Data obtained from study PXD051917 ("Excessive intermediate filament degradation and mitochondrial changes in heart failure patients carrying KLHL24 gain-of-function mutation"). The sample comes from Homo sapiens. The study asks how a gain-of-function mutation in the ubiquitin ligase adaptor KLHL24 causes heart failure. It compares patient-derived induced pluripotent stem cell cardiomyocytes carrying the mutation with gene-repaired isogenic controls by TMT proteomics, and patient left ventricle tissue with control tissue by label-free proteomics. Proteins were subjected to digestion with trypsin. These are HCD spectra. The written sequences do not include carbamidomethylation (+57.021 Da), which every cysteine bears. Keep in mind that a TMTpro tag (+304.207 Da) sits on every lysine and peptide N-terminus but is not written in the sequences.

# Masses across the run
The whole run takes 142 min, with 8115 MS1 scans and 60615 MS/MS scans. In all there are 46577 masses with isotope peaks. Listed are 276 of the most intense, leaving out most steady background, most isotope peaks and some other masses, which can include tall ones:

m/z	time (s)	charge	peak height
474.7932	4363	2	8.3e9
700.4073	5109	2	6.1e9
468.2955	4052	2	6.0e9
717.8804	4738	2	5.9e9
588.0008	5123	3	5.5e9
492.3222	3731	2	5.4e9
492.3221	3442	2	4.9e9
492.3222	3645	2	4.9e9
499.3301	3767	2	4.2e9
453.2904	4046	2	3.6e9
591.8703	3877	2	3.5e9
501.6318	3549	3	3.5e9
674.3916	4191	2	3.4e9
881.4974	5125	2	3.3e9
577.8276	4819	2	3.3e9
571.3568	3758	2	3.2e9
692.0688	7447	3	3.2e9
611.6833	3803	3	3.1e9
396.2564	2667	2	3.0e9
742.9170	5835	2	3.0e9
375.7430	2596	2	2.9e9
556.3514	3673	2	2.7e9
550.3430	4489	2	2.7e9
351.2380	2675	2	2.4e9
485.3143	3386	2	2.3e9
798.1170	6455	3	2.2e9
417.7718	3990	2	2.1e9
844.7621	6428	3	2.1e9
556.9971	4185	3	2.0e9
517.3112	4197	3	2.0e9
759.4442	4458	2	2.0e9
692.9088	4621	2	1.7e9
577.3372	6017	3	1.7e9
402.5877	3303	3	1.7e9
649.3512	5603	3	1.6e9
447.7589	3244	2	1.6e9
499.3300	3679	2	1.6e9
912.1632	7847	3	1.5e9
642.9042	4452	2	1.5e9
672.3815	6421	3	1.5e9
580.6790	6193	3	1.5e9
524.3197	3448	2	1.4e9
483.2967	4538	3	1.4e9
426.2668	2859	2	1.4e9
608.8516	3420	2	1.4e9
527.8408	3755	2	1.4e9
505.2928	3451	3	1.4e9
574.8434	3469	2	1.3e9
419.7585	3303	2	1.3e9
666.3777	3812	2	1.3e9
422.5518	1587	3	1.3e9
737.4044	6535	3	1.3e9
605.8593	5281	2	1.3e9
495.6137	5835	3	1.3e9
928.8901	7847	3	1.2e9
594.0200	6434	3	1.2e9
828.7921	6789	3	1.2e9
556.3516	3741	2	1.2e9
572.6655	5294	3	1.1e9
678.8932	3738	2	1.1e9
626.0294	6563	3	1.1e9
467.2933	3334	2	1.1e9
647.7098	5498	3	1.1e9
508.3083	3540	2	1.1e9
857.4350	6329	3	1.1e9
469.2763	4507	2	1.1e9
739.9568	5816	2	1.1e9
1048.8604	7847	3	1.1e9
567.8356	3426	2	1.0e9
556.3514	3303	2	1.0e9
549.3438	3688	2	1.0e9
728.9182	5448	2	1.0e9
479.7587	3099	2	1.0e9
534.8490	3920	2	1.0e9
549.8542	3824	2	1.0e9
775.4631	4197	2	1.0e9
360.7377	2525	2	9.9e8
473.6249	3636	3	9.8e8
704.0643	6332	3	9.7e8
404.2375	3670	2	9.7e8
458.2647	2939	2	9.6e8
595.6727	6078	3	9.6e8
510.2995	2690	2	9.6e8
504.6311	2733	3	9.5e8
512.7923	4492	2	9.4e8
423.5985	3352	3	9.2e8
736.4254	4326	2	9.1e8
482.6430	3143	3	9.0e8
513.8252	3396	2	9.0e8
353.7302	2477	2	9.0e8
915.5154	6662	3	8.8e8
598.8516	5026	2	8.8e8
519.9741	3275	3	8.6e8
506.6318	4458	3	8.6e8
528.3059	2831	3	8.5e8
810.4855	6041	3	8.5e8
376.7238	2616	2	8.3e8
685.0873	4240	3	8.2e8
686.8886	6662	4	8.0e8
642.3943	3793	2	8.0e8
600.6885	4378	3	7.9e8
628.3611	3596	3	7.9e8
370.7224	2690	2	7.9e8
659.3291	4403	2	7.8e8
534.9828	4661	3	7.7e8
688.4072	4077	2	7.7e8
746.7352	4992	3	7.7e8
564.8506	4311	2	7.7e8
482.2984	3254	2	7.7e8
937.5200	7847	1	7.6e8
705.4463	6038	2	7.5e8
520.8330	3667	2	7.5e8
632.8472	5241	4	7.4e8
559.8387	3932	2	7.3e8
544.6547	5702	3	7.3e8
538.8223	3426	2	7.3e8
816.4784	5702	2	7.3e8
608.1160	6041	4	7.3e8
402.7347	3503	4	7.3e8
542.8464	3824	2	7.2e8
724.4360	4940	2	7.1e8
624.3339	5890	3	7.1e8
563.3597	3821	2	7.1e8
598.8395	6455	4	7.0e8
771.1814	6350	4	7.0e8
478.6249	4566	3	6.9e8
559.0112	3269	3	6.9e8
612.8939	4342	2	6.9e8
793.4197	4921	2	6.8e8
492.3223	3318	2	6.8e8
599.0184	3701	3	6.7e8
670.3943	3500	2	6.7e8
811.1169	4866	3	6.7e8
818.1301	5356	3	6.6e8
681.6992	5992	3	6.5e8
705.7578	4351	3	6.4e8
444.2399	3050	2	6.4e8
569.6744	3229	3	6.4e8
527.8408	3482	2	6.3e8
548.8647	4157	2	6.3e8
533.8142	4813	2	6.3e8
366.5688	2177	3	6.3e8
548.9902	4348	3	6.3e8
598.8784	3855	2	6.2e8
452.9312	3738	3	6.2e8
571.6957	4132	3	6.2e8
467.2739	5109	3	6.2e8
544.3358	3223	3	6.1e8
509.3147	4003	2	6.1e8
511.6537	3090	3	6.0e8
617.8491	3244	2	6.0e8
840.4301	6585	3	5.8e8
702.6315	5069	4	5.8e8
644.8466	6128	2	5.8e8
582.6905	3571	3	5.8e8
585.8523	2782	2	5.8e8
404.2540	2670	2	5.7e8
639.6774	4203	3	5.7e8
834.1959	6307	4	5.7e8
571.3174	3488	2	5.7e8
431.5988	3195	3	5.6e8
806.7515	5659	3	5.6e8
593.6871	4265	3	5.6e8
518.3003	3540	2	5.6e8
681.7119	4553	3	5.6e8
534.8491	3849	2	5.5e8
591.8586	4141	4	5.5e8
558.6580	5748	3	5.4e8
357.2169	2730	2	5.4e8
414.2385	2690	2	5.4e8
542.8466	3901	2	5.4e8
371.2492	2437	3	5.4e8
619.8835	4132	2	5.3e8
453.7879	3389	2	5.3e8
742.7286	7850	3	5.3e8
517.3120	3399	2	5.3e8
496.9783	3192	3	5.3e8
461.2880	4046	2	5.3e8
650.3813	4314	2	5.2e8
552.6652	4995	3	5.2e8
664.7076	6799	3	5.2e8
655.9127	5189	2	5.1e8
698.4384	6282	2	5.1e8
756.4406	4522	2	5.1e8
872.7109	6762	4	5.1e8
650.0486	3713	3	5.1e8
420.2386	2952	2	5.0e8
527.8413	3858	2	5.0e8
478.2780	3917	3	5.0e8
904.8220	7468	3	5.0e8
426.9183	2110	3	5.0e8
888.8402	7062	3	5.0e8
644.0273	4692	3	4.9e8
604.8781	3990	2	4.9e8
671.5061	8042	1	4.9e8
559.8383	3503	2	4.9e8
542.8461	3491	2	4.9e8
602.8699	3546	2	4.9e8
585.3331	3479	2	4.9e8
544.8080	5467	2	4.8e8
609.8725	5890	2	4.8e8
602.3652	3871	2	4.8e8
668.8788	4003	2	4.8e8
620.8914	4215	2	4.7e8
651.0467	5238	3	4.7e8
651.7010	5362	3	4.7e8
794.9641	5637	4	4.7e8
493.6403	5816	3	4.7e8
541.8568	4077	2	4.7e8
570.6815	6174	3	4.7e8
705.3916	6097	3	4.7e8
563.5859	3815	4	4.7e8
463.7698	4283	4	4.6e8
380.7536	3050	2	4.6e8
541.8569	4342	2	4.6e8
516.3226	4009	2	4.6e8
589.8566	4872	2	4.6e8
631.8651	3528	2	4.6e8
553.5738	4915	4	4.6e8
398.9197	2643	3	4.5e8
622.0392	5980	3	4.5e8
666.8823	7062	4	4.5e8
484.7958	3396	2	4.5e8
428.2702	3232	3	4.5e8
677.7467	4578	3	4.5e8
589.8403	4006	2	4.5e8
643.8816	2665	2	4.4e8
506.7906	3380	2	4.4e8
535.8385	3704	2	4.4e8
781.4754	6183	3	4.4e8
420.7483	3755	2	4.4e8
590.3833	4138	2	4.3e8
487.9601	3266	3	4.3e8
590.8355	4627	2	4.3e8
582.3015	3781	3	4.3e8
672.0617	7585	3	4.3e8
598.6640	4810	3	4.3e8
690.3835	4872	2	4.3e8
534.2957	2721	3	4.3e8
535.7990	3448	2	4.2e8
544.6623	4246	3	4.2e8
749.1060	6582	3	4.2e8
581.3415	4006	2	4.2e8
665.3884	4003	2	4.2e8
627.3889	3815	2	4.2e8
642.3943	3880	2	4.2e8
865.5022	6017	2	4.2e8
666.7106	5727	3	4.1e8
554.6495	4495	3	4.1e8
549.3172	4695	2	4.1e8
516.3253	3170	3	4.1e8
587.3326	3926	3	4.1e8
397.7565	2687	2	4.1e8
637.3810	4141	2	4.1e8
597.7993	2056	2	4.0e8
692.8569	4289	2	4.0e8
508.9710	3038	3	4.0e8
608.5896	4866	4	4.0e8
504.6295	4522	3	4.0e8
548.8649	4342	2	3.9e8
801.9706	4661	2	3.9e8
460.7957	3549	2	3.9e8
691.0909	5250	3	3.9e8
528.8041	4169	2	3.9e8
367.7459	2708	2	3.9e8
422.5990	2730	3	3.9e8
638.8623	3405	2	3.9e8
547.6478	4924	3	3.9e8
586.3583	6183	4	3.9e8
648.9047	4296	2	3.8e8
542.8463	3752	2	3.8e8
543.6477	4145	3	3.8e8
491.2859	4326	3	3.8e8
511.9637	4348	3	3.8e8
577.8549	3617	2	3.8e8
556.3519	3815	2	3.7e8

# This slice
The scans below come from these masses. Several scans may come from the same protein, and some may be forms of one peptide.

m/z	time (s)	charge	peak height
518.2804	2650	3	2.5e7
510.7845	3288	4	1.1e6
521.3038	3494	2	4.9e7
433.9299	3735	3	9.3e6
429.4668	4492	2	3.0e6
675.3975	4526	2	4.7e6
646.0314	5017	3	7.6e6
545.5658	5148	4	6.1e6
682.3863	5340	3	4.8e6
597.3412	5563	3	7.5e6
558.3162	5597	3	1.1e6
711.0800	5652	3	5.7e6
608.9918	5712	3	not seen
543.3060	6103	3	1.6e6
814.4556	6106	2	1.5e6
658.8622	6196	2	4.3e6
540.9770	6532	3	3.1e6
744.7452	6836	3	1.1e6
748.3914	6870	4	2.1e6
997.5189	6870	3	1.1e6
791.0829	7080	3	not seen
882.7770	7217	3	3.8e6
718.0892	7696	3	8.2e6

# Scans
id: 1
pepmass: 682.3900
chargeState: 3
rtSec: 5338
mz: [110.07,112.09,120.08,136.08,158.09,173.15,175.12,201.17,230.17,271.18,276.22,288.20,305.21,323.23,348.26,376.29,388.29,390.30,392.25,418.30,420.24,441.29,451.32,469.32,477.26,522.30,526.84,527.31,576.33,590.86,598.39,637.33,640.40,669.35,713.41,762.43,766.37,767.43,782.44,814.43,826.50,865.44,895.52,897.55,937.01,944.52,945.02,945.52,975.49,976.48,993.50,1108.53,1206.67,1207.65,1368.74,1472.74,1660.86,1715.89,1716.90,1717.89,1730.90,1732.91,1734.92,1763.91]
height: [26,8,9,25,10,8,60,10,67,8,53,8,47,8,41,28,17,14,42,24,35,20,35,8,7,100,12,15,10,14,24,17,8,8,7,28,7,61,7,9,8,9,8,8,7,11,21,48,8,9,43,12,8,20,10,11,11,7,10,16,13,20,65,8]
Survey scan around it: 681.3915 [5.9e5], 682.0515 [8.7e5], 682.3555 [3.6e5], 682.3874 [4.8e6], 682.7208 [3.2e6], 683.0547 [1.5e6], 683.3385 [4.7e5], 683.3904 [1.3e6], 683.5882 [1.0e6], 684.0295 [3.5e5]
Candidate: ISKDQVEDYALR
Estimated confidence: 99%
Other contenders: nothing close
From: Methionine synthase (MTR, Q99707)
Peak identities: 175.12: y1 | 288.20: y2 | 522.30: y4 | 637.33: y5 | 766.37: y6 | 865.44: y7 | 993.50: y8 | 1108.53: y9 | 814.43: y11++ | 418.30: b1 | 469.32: b3++ | 526.84: b4++ | 590.86: b5++ | 640.40: b6++ | 762.43: b8++ | 158.09: y1-NH3 | 271.18: y2-NH3 | 975.49: y8-H2O | 976.48: y8-NH3 | 390.30: a1 | 112.09: Imm-R-NH3 | 136.08: Imm-Y | 305.21: tag ion

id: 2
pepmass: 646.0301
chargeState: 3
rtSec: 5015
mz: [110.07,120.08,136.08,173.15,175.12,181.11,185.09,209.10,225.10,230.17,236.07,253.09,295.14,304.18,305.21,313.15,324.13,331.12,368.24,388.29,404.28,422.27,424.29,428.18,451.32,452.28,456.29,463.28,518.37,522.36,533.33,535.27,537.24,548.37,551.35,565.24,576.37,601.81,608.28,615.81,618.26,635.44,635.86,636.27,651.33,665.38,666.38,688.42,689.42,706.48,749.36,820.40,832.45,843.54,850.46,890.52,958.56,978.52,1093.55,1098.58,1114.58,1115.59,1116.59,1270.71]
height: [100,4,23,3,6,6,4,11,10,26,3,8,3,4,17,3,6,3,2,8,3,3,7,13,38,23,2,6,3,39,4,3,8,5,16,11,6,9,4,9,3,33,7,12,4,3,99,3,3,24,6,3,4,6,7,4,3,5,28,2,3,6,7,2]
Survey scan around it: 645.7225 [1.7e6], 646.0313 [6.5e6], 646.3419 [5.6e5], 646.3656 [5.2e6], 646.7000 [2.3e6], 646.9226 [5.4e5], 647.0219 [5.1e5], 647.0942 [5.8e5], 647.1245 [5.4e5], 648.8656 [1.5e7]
Candidate: FVDPSQDHALAK
Estimated confidence: 99%
Other contenders: nothing close
From: Afadin (AFDN, P55196)
Peak identities: 451.32: y1 | 522.36: y2 | 635.44: y3 | 706.48: y4 | 843.54: y5 | 422.27: y5++ | 958.56: y6 | 1270.71: y9 | 635.86: y9++ | 452.28: b1 | 551.35: b2 | 666.38: b3 | 850.46: b5 | 978.52: b6 | 1093.55: b7 | 615.81: b8++ | 651.33: b9++ | 832.45: b5-H2O | 424.29: a1 | 181.11: internal-HA-CO | 185.09: internal-PS | 209.10: internal-HA | 225.10: internal-DH-CO | 253.09: internal-DH | 295.14: internal-PSQ-H2O | 313.15: internal-PSQ | 324.13: internal-DHA | 331.12: internal-SQD | 428.18: internal-DPSQ | 565.24: internal-PSQDH | 636.27: internal-PSQDHA | 110.07: Imm-H | 120.08: Imm-F | 305.21: tag ion

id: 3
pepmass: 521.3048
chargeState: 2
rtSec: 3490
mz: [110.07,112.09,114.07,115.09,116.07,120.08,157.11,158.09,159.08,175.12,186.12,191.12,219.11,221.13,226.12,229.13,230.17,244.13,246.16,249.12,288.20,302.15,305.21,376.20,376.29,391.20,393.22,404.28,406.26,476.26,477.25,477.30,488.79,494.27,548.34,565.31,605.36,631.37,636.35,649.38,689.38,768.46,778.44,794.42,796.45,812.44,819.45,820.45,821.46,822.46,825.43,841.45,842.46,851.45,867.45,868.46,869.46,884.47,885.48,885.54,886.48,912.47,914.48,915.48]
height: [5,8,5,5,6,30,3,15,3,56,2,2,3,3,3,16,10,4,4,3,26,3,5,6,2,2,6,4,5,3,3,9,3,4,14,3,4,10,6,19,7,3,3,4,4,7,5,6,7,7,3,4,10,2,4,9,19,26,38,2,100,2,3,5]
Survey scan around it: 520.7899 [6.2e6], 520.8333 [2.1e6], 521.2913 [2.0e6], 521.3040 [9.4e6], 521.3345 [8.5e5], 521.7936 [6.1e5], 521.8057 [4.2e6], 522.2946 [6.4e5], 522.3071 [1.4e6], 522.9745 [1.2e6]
Candidate: TAATFAR
Estimated confidence: 99%
Other contenders: nothing close
From: Coatomer subunit alpha (COPA, P53621)
Peak identities: 175.12: y1 | 246.16: y2 | 393.22: y3 | 494.27: y4 | 565.31: y5 | 636.35: y6 | 406.26: b1 | 477.30: b2 | 548.34: b3 | 649.38: b4 | 796.45: b5 | 157.11: y1-H2O | 158.09: y1-NH3 | 229.13: y2-NH3 | 376.20: y3-NH3 | 476.26: y4-H2O | 477.25: y4-NH3 | 631.37: b4-H2O | 778.44: b5-H2O | 768.46: a5 | 226.12: internal-AAT-H2O | 244.13: internal-AAT | 391.20: internal-AATF | 112.09: Imm-R-NH3 | 120.08: Imm-F | 305.21: tag ion

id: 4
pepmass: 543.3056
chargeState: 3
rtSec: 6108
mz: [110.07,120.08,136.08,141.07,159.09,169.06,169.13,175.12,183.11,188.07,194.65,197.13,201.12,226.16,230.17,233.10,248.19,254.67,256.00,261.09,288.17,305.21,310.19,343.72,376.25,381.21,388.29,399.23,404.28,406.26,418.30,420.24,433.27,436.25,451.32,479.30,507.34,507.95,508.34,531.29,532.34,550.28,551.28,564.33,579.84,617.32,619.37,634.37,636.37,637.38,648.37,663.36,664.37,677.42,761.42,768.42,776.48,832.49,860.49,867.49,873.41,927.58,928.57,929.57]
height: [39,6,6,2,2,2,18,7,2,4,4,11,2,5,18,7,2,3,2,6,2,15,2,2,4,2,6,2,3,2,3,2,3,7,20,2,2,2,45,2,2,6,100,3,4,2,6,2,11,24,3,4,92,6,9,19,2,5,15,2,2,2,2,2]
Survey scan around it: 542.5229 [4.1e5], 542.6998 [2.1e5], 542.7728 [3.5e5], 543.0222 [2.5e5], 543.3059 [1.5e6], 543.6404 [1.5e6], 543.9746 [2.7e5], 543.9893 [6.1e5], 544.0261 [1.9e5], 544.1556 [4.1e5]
Candidate: MDIPVMEGK
Estimated confidence: 99%
Other contenders: nothing close
From: Putative monooxygenase p33MONOX (KIAA1191, Q96A73)
Peak identities: 451.32: y1 | 226.16: y1++ | 508.34: y2 | 254.67: y2++ | 637.38: y3 | 768.42: y4 | 867.49: y5 | 436.25: b1 | 551.28: b2 | 664.37: b3 | 761.42: b4 | 860.49: b5 | 619.37: y3-H2O | 310.19: y3-H2O++ | 636.37: a3 | 832.49: a5 | 169.13: internal-PV-CO | 197.13: internal-PV | 233.10: internal-ME-CO | 261.09: internal-ME | 305.21: tag ion

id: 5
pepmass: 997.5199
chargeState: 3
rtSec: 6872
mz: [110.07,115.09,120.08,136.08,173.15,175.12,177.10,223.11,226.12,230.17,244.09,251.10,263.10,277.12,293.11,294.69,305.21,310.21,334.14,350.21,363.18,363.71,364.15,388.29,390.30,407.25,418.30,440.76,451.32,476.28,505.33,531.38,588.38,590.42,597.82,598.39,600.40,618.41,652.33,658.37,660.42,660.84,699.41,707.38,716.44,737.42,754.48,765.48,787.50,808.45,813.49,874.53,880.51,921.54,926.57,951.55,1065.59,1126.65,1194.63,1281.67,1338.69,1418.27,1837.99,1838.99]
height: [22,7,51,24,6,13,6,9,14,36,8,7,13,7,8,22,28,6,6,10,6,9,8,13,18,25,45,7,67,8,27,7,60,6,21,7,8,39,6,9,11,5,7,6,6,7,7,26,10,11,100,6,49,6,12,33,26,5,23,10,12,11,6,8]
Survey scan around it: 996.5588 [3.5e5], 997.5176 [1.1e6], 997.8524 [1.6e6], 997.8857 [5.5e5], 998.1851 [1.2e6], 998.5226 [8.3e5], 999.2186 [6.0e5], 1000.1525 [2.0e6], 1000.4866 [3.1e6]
Candidate: LSIFDANESGFESYEALPQHK
Estimated confidence: 99%
Other contenders: nothing close
From: DNA (cytosine-5)-methyltransferase 1 (DNMT1, P26358)
Peak identities: 451.32: y1 | 588.38: y2 | 294.69: y2++ | 716.44: y3 | 813.49: y4 | 407.25: y4++ | 926.57: y5 | 1126.65: y7 | 418.30: b1 | 505.33: b2 | 618.41: b3 | 765.48: b4 | 880.51: b5 | 951.55: b6 | 1065.59: b7 | 1194.63: b8 | 1281.67: b9 | 1338.69: b10 | 699.41: y3-NH3 | 350.21: y3-NH3++ | 600.40: b3-H2O | 390.30: a1 | 590.42: a3 | 223.11: internal-SY-CO | 226.12: internal-PQ | 244.09: internal-NE | 251.10: internal-SY | 263.10: internal-FD | 277.12: internal-FE | 293.11: internal-YE | 334.14: internal-FDA | 363.18: internal-PQH | 364.15: internal-FES | 110.07: Imm-H | 120.08: Imm-F | 136.08: Imm-Y | 305.21: tag ion

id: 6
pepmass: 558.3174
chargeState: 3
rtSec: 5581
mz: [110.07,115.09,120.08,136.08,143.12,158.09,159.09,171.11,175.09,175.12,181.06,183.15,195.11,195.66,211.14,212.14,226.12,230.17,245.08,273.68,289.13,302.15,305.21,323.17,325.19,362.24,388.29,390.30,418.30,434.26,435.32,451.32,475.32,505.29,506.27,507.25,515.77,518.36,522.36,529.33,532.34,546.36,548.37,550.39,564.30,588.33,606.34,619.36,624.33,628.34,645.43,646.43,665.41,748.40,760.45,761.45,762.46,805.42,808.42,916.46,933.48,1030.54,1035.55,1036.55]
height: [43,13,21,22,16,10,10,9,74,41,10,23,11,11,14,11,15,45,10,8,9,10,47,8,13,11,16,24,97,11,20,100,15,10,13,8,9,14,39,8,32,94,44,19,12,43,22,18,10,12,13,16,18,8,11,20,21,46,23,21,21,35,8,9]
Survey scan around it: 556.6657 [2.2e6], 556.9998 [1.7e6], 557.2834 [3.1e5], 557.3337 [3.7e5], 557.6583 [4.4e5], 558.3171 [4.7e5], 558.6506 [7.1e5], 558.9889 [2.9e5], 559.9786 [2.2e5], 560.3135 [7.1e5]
Candidate: LQPPQGELTVMR
Estimated confidence: 99%
Other contenders: nothing close
From: AP-4 complex subunit mu-1 (AP4M1, O00189)
Peak identities: 175.12: y1 | 506.27: y4 | 619.36: y5 | 748.40: y6 | 805.42: y7 | 933.48: y8 | 1030.54: y9 | 515.77: y9++ | 564.30: y10++ | 418.30: b1 | 546.36: b2 | 158.09: y1-NH3 | 289.13: y2-NH3 | 916.46: y8-NH3 | 507.25: y9-NH3++ | 529.33: b2-NH3 | 390.30: a1 | 518.36: a2 | 323.17: internal-QPP | 305.21: tag ion

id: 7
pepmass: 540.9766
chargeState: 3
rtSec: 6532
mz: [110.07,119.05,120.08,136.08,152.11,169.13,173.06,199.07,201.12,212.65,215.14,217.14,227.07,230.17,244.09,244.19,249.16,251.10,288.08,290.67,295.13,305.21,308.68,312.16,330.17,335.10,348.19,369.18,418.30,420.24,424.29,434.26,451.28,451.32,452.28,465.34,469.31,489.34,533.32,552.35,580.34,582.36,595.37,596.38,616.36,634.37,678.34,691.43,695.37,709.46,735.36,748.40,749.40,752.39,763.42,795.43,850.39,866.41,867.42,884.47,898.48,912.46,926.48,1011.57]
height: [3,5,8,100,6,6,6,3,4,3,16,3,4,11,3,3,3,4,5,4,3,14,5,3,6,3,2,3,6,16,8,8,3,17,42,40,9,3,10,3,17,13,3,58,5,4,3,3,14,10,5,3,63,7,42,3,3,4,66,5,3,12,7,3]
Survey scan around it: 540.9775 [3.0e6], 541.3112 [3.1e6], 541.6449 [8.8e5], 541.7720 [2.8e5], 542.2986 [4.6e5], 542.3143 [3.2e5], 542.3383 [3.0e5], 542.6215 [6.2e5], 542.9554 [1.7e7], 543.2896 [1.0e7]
Candidate: ELTDYLMK
Estimated confidence: 95%
Other contenders: nothing close
From: Putative beta-actin-like protein 3 (POTEKP, Q9BYX7) (or a close relative)
Peak identities: 451.32: y1 | 582.36: y2 | 434.26: b1 | 763.42: b4 | 926.48: b5 | 898.48: a5 | 312.16: internal-LTD-H2O | 330.17: internal-LTD | 136.08: Imm-Y | 305.21: tag ion

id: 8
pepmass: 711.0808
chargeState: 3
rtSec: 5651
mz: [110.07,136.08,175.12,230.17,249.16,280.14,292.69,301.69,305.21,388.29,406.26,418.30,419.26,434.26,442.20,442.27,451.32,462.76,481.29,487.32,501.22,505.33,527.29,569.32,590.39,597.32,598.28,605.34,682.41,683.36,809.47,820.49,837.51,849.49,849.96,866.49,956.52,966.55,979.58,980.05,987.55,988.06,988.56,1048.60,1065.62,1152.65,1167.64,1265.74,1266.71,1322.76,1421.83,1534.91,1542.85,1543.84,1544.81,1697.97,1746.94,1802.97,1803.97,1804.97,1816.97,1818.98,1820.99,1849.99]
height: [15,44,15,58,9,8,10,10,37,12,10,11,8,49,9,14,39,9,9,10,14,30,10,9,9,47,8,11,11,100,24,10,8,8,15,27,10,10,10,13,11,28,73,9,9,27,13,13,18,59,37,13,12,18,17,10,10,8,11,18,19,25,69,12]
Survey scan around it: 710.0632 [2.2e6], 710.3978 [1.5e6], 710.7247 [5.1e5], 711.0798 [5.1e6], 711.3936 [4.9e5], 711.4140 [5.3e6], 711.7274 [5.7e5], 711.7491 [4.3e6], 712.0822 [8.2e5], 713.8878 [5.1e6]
Candidate: EYIVGLSVETERK
Estimated confidence: 99%
Other contenders: nothing close
From: Coatomer subunit alpha (COPA, P53621)
Peak identities: 451.32: y1 | 837.51: y4 | 419.26: y4++ | 966.55: y5 | 1065.62: y6 | 1152.65: y7 | 1265.74: y8 | 1322.76: y9 | 1421.83: y10 | 1534.91: y11 | 1697.97: y12 | 849.49: y12++ | 434.26: b1 | 597.32: b2 | 809.47: b4 | 866.49: b5 | 979.58: b6 | 590.39: y2-NH3 | 820.49: y4-NH3 | 1048.60: b7-H2O | 406.26: a1 | 569.32: a2 | 682.41: a3 | 136.08: Imm-Y | 305.21: tag ion

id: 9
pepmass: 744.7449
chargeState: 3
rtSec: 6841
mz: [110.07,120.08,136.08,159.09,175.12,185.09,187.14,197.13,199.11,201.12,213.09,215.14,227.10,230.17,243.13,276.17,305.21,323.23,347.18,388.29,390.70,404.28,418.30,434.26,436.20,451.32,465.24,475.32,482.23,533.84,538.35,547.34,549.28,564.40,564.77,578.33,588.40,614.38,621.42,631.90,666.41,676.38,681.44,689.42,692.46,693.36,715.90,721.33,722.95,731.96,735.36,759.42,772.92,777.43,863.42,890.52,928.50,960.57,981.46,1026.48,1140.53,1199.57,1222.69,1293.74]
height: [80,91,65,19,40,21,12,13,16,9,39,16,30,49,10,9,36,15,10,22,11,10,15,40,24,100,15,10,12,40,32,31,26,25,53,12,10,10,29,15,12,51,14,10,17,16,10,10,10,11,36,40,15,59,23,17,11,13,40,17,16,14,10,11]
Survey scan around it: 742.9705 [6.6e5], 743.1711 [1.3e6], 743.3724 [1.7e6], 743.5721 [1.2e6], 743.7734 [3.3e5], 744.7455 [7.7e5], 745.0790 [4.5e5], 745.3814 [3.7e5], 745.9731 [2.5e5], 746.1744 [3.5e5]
Candidate: CIDSSNFAVIEAGLK
Estimated confidence: 99%
Other contenders: nothing close
From: Methionine synthase (MTR, Q99707)
Peak identities: 451.32: y1 | 564.40: y2 | 621.42: y3 | 692.46: y4 | 465.24: b1 | 578.33: b2 | 693.36: b3 | 981.46: b6 | 1199.57: b8 | 120.08: Imm-F | 305.21: tag ion

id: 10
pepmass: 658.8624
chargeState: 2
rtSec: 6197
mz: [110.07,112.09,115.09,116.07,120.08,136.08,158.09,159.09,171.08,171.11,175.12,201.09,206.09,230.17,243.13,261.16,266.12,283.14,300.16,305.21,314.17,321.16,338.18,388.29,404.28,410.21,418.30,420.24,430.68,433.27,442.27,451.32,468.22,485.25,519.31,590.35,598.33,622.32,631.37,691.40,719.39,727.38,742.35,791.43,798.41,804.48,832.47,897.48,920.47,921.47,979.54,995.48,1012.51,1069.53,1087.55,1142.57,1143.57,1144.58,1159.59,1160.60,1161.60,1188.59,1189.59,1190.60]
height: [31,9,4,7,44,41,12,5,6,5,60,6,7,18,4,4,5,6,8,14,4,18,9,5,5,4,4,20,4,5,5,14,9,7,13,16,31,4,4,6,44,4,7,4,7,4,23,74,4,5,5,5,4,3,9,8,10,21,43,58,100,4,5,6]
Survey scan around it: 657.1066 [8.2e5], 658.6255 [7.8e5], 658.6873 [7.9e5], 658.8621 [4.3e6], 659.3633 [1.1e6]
Candidate: DVAELFYR
Estimated confidence: 99%
Other contenders: nothing close
From: AP-4 complex subunit mu-1 (AP4M1, O00189)
Peak identities: 175.12: y1 | 338.18: y2 | 485.25: y3 | 598.33: y4 | 727.38: y5 | 798.41: y6 | 897.48: y7 | 420.24: b1 | 519.31: b2 | 590.35: b3 | 719.39: b4 | 832.47: b5 | 979.54: b6 | 158.09: y1-NH3 | 321.16: y2-NH3 | 468.22: y3-NH3 | 691.40: a4 | 804.48: a5 | 171.11: internal-VA | 201.09: internal-AE | 243.13: internal-EL | 261.16: internal-LF | 300.16: internal-VAE | 314.17: internal-AEL | 112.09: Imm-R-NH3 | 120.08: Imm-F | 136.08: Imm-Y | 305.21: tag ion

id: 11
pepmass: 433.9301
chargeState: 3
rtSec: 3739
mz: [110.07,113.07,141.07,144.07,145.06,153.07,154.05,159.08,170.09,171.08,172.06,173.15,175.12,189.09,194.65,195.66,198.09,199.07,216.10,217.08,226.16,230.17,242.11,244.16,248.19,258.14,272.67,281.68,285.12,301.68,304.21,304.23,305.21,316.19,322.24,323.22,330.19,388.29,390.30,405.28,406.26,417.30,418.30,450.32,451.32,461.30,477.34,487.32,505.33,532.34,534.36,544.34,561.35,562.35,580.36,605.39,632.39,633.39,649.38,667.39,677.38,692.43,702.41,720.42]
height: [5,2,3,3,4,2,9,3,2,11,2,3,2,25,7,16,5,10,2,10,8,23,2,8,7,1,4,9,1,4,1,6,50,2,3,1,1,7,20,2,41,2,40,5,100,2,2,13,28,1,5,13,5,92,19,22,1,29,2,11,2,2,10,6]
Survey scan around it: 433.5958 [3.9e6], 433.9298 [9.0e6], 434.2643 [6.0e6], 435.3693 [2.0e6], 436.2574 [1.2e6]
Candidate: ISGASEK
Estimated confidence: 99%
Other contenders: nothing close
From: Glutamate dehydrogenase 2, mitochondrial (GLUD2, P49448) (or a close relative)
Peak identities: 451.32: y1 | 226.16: y1++ | 580.36: y2 | 667.39: y3 | 418.30: b1 | 505.33: b2 | 562.35: b3 | 633.39: b4 | 720.42: b5 | 281.68: y2-H2O++ | 649.38: y3-H2O | 487.32: b2-H2O | 544.34: b3-H2O | 702.41: b5-H2O | 390.30: a1 | 477.34: a2 | 534.36: a3 | 605.39: a4 | 692.43: a5 | 141.07: internal-AS-H2O | 145.06: internal-SG | 159.08: internal-AS | 189.09: internal-SE-CO | 198.09: internal-SGA-H2O | 199.07: internal-SE-H2O | 216.10: internal-SGA | 217.08: internal-SE | 305.21: tag ion

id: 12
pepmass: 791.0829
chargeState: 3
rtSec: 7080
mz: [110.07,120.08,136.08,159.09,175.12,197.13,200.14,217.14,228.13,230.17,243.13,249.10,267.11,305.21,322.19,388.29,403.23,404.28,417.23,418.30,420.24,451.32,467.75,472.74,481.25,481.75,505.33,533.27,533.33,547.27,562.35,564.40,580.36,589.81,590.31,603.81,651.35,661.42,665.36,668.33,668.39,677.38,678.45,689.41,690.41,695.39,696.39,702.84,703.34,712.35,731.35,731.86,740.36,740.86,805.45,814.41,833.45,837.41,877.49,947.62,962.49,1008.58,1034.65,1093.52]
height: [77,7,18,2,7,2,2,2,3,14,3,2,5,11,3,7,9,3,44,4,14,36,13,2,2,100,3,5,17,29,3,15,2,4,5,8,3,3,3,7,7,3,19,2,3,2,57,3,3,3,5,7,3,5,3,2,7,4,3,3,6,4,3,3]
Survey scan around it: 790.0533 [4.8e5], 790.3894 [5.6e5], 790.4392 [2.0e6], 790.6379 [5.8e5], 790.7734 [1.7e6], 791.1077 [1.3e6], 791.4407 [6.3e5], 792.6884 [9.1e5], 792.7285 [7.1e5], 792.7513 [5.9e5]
Candidate: LSGQNAMGSQDSLLEITFR
Estimated confidence: 90%
Other contenders: nothing close
From: Carboxyl-terminal PDZ ligand of neuronal nitric oxide synthase protein (NOS1AP, O75052)
Peak identities: 175.12: y1 | 322.19: y2 | 665.36: y5 | 418.30: b1 | 505.33: b2 | 562.35: b3 | 690.41: b4 | 740.36: y13-NH3++ | 120.08: Imm-F | 305.21: tag ion | 740.86: y13-NH3++ isotope

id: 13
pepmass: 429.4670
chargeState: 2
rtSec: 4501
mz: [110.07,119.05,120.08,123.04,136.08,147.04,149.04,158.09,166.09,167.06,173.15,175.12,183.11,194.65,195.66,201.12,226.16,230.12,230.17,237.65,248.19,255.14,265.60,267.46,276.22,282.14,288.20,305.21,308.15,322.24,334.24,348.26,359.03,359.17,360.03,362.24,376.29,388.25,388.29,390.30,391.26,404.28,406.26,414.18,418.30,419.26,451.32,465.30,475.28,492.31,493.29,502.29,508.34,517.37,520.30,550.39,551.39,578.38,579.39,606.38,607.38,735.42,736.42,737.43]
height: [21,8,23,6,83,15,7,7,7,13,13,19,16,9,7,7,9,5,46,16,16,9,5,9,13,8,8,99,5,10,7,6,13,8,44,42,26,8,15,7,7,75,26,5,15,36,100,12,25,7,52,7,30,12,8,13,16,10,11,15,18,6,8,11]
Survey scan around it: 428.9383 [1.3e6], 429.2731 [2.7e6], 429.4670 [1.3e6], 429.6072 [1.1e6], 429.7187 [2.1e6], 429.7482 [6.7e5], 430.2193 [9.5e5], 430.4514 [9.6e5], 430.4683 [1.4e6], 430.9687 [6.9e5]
Candidate: unidentified

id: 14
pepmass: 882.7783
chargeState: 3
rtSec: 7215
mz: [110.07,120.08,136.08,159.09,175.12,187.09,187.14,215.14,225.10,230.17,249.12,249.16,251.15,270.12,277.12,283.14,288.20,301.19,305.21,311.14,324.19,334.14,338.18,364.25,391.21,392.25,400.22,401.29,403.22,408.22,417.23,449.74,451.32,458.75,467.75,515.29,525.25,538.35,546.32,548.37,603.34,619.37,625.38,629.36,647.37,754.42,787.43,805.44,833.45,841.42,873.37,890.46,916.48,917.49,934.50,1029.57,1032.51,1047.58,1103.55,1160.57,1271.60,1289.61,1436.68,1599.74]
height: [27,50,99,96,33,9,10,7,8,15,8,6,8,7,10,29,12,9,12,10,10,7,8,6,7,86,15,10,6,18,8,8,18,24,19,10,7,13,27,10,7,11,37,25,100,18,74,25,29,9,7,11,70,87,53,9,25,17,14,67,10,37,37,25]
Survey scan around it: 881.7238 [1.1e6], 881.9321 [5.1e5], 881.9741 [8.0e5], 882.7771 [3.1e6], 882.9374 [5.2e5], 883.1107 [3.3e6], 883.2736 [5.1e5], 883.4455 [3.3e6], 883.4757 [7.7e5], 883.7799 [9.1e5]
Candidate: SPGTWTIYFEGADYESHLLR
Estimated confidence: 99%
Other contenders: nothing close
From: Afadin (AFDN, P55196)
Peak identities: 175.12: y1 | 288.20: y2 | 401.29: y3 | 538.35: y4 | 625.38: y5 | 754.42: y6 | 917.49: y7 | 1032.51: y8 | 1103.55: y9 | 1160.57: y10 | 1289.61: y11 | 1436.68: y12 | 1599.74: y13 | 392.25: b1 | 546.32: b3 | 647.37: b4 | 833.45: b5 | 934.50: b6 | 1047.58: b7 | 1271.60: y11-H2O | 629.36: b4-H2O | 916.48: b6-H2O | 1029.57: b7-H2O | 364.25: a1 | 619.37: a4 | 187.14: internal-TI-CO | 215.14: internal-TI | 225.10: internal-SH | 249.12: internal-FE-CO | 251.15: internal-HL | 277.12: internal-FE | 283.14: internal-YF-CO | 311.14: internal-YF | 334.14: internal-FEG | 338.18: internal-SHL | 110.07: Imm-H | 120.08: Imm-F | 136.08: Imm-Y | 159.09: Imm-W | 305.21: tag ion

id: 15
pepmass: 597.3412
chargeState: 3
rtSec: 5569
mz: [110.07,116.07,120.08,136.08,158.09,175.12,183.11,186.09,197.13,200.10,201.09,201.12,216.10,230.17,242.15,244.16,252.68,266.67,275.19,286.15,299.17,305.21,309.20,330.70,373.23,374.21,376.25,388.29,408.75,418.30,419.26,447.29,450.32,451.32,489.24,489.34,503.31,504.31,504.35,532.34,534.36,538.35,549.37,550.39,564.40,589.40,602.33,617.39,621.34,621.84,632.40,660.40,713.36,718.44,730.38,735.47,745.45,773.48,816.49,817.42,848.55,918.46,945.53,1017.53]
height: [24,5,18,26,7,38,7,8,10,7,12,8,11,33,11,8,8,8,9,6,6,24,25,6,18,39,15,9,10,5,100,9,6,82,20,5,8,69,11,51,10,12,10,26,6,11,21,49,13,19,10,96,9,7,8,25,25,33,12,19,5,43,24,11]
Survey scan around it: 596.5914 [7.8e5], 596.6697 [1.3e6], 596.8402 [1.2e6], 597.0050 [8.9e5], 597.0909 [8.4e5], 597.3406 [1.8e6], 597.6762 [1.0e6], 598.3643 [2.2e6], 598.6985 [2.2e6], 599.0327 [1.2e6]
Candidate: NIQLVTSQIDAQR
Estimated confidence: 99%
Other contenders: nothing close
From: THO complex subunit 4 (ALYREF, Q86V81)
Peak identities: 175.12: y1 | 374.21: y3 | 489.24: y4 | 602.33: y5 | 730.38: y6 | 817.42: y7 | 918.46: y8 | 1017.53: y9 | 419.26: b1 | 532.34: b2 | 660.40: b3 | 773.48: b4 | 158.09: y1-NH3 | 286.15: y2-NH3 | 713.36: y6-NH3 | 504.35: a2 | 632.40: a3 | 183.11: internal-VT-H2O | 200.10: internal-AQ | 201.12: internal-VT | 216.10: internal-SQ | 242.15: internal-IQ | 305.21: tag ion

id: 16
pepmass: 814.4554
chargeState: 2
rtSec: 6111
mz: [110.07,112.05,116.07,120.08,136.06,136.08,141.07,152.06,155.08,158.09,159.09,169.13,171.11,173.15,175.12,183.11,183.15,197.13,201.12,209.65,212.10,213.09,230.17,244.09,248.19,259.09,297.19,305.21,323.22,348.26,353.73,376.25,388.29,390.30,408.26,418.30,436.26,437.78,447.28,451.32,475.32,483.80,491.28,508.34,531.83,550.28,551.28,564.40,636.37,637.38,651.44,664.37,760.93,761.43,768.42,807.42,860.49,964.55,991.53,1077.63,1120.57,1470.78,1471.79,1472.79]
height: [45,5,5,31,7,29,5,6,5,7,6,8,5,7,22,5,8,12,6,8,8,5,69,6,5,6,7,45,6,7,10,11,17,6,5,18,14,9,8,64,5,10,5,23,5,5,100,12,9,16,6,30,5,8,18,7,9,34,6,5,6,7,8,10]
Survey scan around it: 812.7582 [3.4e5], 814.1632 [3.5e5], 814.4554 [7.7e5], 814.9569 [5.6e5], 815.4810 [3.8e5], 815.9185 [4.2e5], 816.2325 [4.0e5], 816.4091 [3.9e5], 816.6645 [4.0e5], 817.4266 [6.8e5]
The same neutral mass as scan 4, at another charge and at about the same time. The peaks in common include scan 4's b1, b2, b3, b5, y1, y2, y3 and y4.
Candidate: MDIPVMEGK
Estimated confidence: 99%
Other contenders: nothing close
From: Putative monooxygenase p33MONOX (KIAA1191, Q96A73)
Peak identities: 451.32: y1 | 508.34: y2 | 637.38: y3 | 768.42: y4 | 964.55: y6 | 1077.63: y7 | 436.26: b1 | 551.28: b2 | 664.37: b3 | 860.49: b5 | 991.53: b6 | 1120.57: b7 | 408.26: a1 | 636.37: a3 | 305.21: tag ion

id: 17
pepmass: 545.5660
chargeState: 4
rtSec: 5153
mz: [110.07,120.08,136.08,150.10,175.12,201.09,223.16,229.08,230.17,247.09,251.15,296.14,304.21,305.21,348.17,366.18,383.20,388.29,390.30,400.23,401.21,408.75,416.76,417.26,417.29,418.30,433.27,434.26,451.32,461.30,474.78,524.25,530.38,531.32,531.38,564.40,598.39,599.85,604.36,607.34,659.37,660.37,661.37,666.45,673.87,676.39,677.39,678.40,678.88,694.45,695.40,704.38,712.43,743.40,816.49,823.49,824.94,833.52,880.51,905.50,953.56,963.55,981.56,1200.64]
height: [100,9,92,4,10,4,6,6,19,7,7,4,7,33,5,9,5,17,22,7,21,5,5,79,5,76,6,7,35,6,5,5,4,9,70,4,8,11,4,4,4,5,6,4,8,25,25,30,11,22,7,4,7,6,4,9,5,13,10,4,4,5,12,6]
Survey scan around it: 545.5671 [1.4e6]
Candidate: ILYEGTHLDPERK
Estimated confidence: 99%
Other contenders: nothing close
From: Cytochrome c oxidase assembly protein COX20, mitochondrial (COX20, Q5RI15)
Peak identities: 451.32: y1 | 304.21: y2++ | 833.52: y4 | 417.26: y4++ | 474.78: y5++ | 531.32: y6++ | 599.85: y7++ | 400.23: y7+++ | 678.88: y9++ | 743.40: y10++ | 824.94: y11++ | 418.30: b1 | 531.38: b2 | 694.45: b3 | 823.49: b4 | 880.51: b5 | 981.56: b6 | 673.87: b9++ | 816.49: y4-NH3 | 408.75: y4-NH3++ | 963.55: b6-H2O | 390.30: a1 | 666.45: a3 | 953.56: a6 | 223.16: internal-HL-CO | 251.15: internal-HL | 296.14: internal-GTH | 366.18: internal-HLD | 383.20: internal-PER | 110.07: Imm-H | 136.08: Imm-Y | 305.21: tag ion

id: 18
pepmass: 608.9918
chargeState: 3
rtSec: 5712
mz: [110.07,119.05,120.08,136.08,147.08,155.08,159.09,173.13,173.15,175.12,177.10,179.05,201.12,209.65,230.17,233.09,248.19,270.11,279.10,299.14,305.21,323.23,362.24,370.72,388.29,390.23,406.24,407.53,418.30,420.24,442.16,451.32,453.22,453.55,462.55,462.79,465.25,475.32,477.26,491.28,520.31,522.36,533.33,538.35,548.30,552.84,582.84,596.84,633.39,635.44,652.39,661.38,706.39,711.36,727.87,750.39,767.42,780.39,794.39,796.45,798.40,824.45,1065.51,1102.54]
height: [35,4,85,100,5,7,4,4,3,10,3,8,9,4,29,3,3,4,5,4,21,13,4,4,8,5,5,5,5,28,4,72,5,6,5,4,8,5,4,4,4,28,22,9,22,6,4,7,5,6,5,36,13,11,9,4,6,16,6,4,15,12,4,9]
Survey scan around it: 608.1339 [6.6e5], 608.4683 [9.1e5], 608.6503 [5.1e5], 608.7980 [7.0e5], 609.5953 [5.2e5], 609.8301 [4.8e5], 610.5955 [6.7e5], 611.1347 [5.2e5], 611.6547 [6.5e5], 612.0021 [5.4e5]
Candidate: DGAYSLFDNSK
Estimated confidence: 99%
Other contenders: nothing close
From: Mediator of RNA polymerase II transcription subunit 14 (MED14, O60244)
Peak identities: 451.32: y1 | 538.35: y2 | 652.39: y3 | 767.42: y4 | 420.24: b1 | 477.26: b2 | 548.30: b3 | 711.36: b4 | 798.40: b5 | 750.39: y4-NH3 | 780.39: b5-H2O | 520.31: a3 | 173.13: internal-SL-CO | 201.12: internal-SL | 120.08: Imm-F | 136.08: Imm-Y | 305.21: tag ion

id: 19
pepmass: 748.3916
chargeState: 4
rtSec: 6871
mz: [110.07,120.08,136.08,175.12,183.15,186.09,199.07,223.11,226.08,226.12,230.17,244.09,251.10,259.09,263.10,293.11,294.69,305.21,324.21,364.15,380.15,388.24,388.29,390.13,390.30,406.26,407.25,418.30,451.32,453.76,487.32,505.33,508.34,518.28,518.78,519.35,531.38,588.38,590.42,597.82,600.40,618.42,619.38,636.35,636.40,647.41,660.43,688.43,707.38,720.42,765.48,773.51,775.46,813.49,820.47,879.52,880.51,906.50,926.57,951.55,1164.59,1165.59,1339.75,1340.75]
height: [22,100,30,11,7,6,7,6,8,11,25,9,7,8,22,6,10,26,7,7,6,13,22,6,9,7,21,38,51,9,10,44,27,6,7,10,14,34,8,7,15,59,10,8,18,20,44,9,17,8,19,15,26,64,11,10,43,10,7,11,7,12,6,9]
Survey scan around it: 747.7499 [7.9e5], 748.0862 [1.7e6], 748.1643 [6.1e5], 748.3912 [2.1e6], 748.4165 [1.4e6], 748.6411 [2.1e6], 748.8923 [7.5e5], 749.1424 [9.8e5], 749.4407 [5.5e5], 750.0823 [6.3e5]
The same neutral mass as scan 5, at another charge and at about the same time. Recurring here: that scan's b5, b6, y1, y2, y2++, y4, y4++ and y5.
Candidate: LSIFDANESGFESYEALPQHK
Estimated confidence: 99%
Other contenders: nothing close
From: DNA (cytosine-5)-methyltransferase 1 (DNMT1, P26358)
Peak identities: 451.32: y1 | 588.38: y2 | 294.69: y2++ | 813.49: y4 | 407.25: y4++ | 926.57: y5 | 418.30: b1 | 505.33: b2 | 618.42: b3 | 765.48: b4 | 880.51: b5 | 951.55: b6 | 487.32: b2-H2O | 600.40: b3-H2O | 390.30: a1 | 590.42: a3 | 186.09: internal-AN | 223.11: internal-SY-CO | 226.08: internal-NE-H2O | 226.12: internal-PQ | 244.09: internal-NE | 251.10: internal-SY | 263.10: internal-FD | 293.11: internal-YE | 364.15: internal-FES | 380.15: internal-ESY | 110.07: Imm-H | 120.08: Imm-F | 136.08: Imm-Y | 305.21: tag ion
Probable second peptide in the scan: TLQQMEEVVGSVQGK/3 at m/z 747.75, with 508.34: y2 | 519.35: b2 | 636.40: y3 | 647.41: b3 | 775.46: b4 | 879.52: y6 | 906.50: b5 | 1164.59: b7

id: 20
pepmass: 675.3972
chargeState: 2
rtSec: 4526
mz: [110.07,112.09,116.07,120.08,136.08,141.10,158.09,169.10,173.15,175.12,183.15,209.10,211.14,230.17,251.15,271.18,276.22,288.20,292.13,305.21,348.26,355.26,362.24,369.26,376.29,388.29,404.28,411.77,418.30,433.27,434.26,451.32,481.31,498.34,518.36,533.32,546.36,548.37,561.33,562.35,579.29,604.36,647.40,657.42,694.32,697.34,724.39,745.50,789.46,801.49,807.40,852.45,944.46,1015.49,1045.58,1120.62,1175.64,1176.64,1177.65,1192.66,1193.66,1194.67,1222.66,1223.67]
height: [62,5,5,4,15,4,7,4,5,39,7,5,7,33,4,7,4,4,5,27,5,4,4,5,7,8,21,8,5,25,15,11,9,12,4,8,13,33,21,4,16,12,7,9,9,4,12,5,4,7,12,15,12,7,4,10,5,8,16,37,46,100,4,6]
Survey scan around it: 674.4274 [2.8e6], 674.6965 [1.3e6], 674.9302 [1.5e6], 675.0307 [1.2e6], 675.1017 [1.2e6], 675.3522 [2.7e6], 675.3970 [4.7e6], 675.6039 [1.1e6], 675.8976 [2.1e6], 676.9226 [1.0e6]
Candidate: GAQYQPILR
Estimated confidence: 99%
Other contenders: nothing close
From: DNA (cytosine-5)-methyltransferase 1 (DNMT1, P26358)
Peak identities: 175.12: y1 | 288.20: y2 | 498.34: y4 | 789.46: y6 | 362.24: b1 | 433.27: b2 | 561.33: b3 | 724.39: b4 | 852.45: b5 | 158.09: y1-NH3 | 271.18: y2-NH3 | 481.31: y4-NH3 | 112.09: Imm-R-NH3 | 136.08: Imm-Y | 305.21: tag ion

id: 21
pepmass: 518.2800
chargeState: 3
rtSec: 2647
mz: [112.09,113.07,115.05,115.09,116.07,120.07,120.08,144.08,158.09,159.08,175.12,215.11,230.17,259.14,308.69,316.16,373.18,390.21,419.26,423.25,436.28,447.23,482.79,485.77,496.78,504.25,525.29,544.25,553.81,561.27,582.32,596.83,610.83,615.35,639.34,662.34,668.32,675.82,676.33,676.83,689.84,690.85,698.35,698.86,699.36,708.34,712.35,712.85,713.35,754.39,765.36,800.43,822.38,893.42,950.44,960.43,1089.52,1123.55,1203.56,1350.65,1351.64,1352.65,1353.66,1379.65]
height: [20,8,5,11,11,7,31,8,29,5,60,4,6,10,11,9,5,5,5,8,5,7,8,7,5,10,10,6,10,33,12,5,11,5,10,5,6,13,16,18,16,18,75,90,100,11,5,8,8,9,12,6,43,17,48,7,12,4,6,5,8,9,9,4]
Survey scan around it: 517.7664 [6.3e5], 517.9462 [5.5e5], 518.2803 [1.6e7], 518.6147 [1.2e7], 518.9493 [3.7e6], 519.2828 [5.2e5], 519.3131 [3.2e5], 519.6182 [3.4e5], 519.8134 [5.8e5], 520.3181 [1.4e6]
Candidate: NR[Dimethyl]GAGGFGGGGGTR
Estimated confidence: 90%
Other contenders: nothing close
From: THO complex subunit 4 (ALYREF, Q86V81)
Peak identities: 175.12: y1 | 390.21: y4 | 447.23: y5 | 504.25: y6 | 561.27: y7 | 708.34: y8 | 765.36: y9 | 822.38: y10 | 893.42: y11 | 950.44: y12 | 419.26: b1 | 423.25: b6++ | 496.78: b7++ | 525.29: b8++ | 553.81: b9++ | 582.32: b10++ | 610.83: b11++ | 639.34: b12++ | 158.09: y1-NH3 | 259.14: y2-NH3 | 316.16: y3-NH3 | 373.18: y4-NH3 | 215.11: y5-H2O++ | 544.25: y7-NH3 | 115.05: internal-GG | 159.08: internal-GT | 112.09: Imm-R-NH3 | 120.08: Imm-F

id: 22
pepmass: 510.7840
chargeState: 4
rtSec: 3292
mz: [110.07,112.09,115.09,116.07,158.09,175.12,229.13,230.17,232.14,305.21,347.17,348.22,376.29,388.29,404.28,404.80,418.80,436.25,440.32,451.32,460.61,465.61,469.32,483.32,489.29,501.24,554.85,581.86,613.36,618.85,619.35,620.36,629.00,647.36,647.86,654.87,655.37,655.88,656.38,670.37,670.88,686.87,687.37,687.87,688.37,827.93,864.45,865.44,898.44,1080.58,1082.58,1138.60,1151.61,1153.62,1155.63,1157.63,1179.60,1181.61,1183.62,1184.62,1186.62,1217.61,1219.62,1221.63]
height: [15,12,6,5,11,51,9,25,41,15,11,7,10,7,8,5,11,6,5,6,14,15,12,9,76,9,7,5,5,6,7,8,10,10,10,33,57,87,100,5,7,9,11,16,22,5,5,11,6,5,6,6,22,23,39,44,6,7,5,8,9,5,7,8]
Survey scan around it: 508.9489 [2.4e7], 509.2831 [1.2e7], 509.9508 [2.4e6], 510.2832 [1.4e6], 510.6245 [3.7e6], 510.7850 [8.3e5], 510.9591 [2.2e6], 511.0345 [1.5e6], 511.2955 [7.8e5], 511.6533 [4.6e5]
Candidate: MKQEPVRTDDGR
Estimated confidence: 90%
Other contenders: nothing close
From: Rho-related GTP-binding protein RhoB (RHOB, P62745)
Peak identities: 175.12: y1 | 232.14: y2 | 347.17: y3 | 436.25: b1 | 158.09: y1-NH3 | 898.44: y8-NH3 | 112.09: Imm-R-NH3 | 305.21: tag ion

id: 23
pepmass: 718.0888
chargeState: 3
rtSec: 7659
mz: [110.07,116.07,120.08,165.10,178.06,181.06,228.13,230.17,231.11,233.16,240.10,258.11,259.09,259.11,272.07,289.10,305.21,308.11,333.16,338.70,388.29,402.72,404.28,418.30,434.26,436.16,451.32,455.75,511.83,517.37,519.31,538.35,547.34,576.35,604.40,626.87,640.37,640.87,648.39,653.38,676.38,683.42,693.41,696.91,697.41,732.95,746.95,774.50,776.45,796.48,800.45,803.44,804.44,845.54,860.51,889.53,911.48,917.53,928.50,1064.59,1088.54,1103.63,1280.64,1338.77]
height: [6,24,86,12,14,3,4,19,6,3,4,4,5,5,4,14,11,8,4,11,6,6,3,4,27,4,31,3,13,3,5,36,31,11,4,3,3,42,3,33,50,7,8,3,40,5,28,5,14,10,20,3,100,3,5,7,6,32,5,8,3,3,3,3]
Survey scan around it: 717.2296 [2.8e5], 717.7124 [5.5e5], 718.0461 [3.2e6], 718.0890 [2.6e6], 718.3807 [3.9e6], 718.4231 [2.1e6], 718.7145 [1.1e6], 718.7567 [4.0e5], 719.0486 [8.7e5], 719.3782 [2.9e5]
Candidate: VDAKEELVVQFGIP
Estimated confidence: 99%
Other contenders: nothing close
From: Ragulator complex protein LAMTOR1 (LAMTOR1, Q6IAA8)
Peak identities: 116.07: y1 | 404.28: b1 | 519.31: b2 | 511.83: b4++ | 576.35: b5++ | 640.87: b6++ | 697.41: b7++ | 746.95: b8++ | 796.48: b9++ | 860.51: b10++ | 333.16: internal-QFG | 120.08: Imm-F | 305.21: tag ion

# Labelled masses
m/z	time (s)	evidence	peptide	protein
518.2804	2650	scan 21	NR[Dimethyl]GAGGFGGGGGTR	ALYREF
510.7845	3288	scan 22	MKQEPVRTDDGR	RHOB
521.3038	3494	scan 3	TAATFAR	COPA
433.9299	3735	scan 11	ISGASEK	GLUD2 (or a close relative)
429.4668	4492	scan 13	unknown	-
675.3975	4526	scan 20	GAQYQPILR	DNMT1
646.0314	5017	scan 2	FVDPSQDHALAK	AFDN
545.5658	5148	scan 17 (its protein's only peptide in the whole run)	ILYEGTHLDPERK	COX20 (rests on one peptide)
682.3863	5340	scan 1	ISKDQVEDYALR	MTR
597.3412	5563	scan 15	NIQLVTSQIDAQR	ALYREF
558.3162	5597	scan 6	LQPPQGELTVMR	AP4M1
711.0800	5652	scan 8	EYIVGLSVETERK	COPA
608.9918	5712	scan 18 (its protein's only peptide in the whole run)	DGAYSLFDNSK	MED14 (rests on one peptide)
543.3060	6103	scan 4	MDIPVMEGK	KIAA1191
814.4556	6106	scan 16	MDIPVMEGK	KIAA1191
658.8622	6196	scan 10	DVAELFYR	AP4M1
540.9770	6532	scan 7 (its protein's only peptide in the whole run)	ELTDYLMK	POTEKP (or a close relative) (rests on one peptide)
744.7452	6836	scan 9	CIDSSNFAVIEAGLK	MTR
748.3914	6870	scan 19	LSIFDANESGFESYEALPQHK	DNMT1
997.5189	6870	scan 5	LSIFDANESGFESYEALPQHK	DNMT1
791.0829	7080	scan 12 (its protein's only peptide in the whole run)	LSGQNAMGSQDSLLEITFR	NOS1AP (rests on one peptide)
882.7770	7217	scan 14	SPGTWTIYFEGADYESHLLR	AFDN
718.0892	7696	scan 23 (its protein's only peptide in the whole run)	VDAKEELVVQFGIP	LAMTOR1 (rests on one peptide)

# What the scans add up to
- Scans 1 and 9: 2 peptides of Methionine synthase (MTR, Q99707). These scans cover residues 447-461 and 1233-1244 of its 1265 residues.
- Scans 2 and 14: 2 peptides of Afadin (AFDN, P55196). These scans cover residues 499-510 and 973-992 of its 1824 residues.
- Scans 3 and 8: 2 peptides of Coatomer subunit alpha (COPA, P53621). These scans cover residues 1059-1071 and 1120-1126 of its 1224 residues.
- Scans 5, 19 and 20: 2 peptides of DNA (cytosine-5)-methyltransferase 1 (DNMT1, P26358). These scans cover residues 386-406 and 1402-1410 of its 1616 residues.
- Scans 6 and 10: 2 peptides of AP-4 complex subunit mu-1 (AP4M1, O00189). These scans cover residues 28-35 and 272-283 of its 453 residues.
- Scans 15 and 21: 2 peptides of THO complex subunit 4 (ALYREF, Q86V81). These scans cover residues 177-189 and 203-216 of its 257 residues.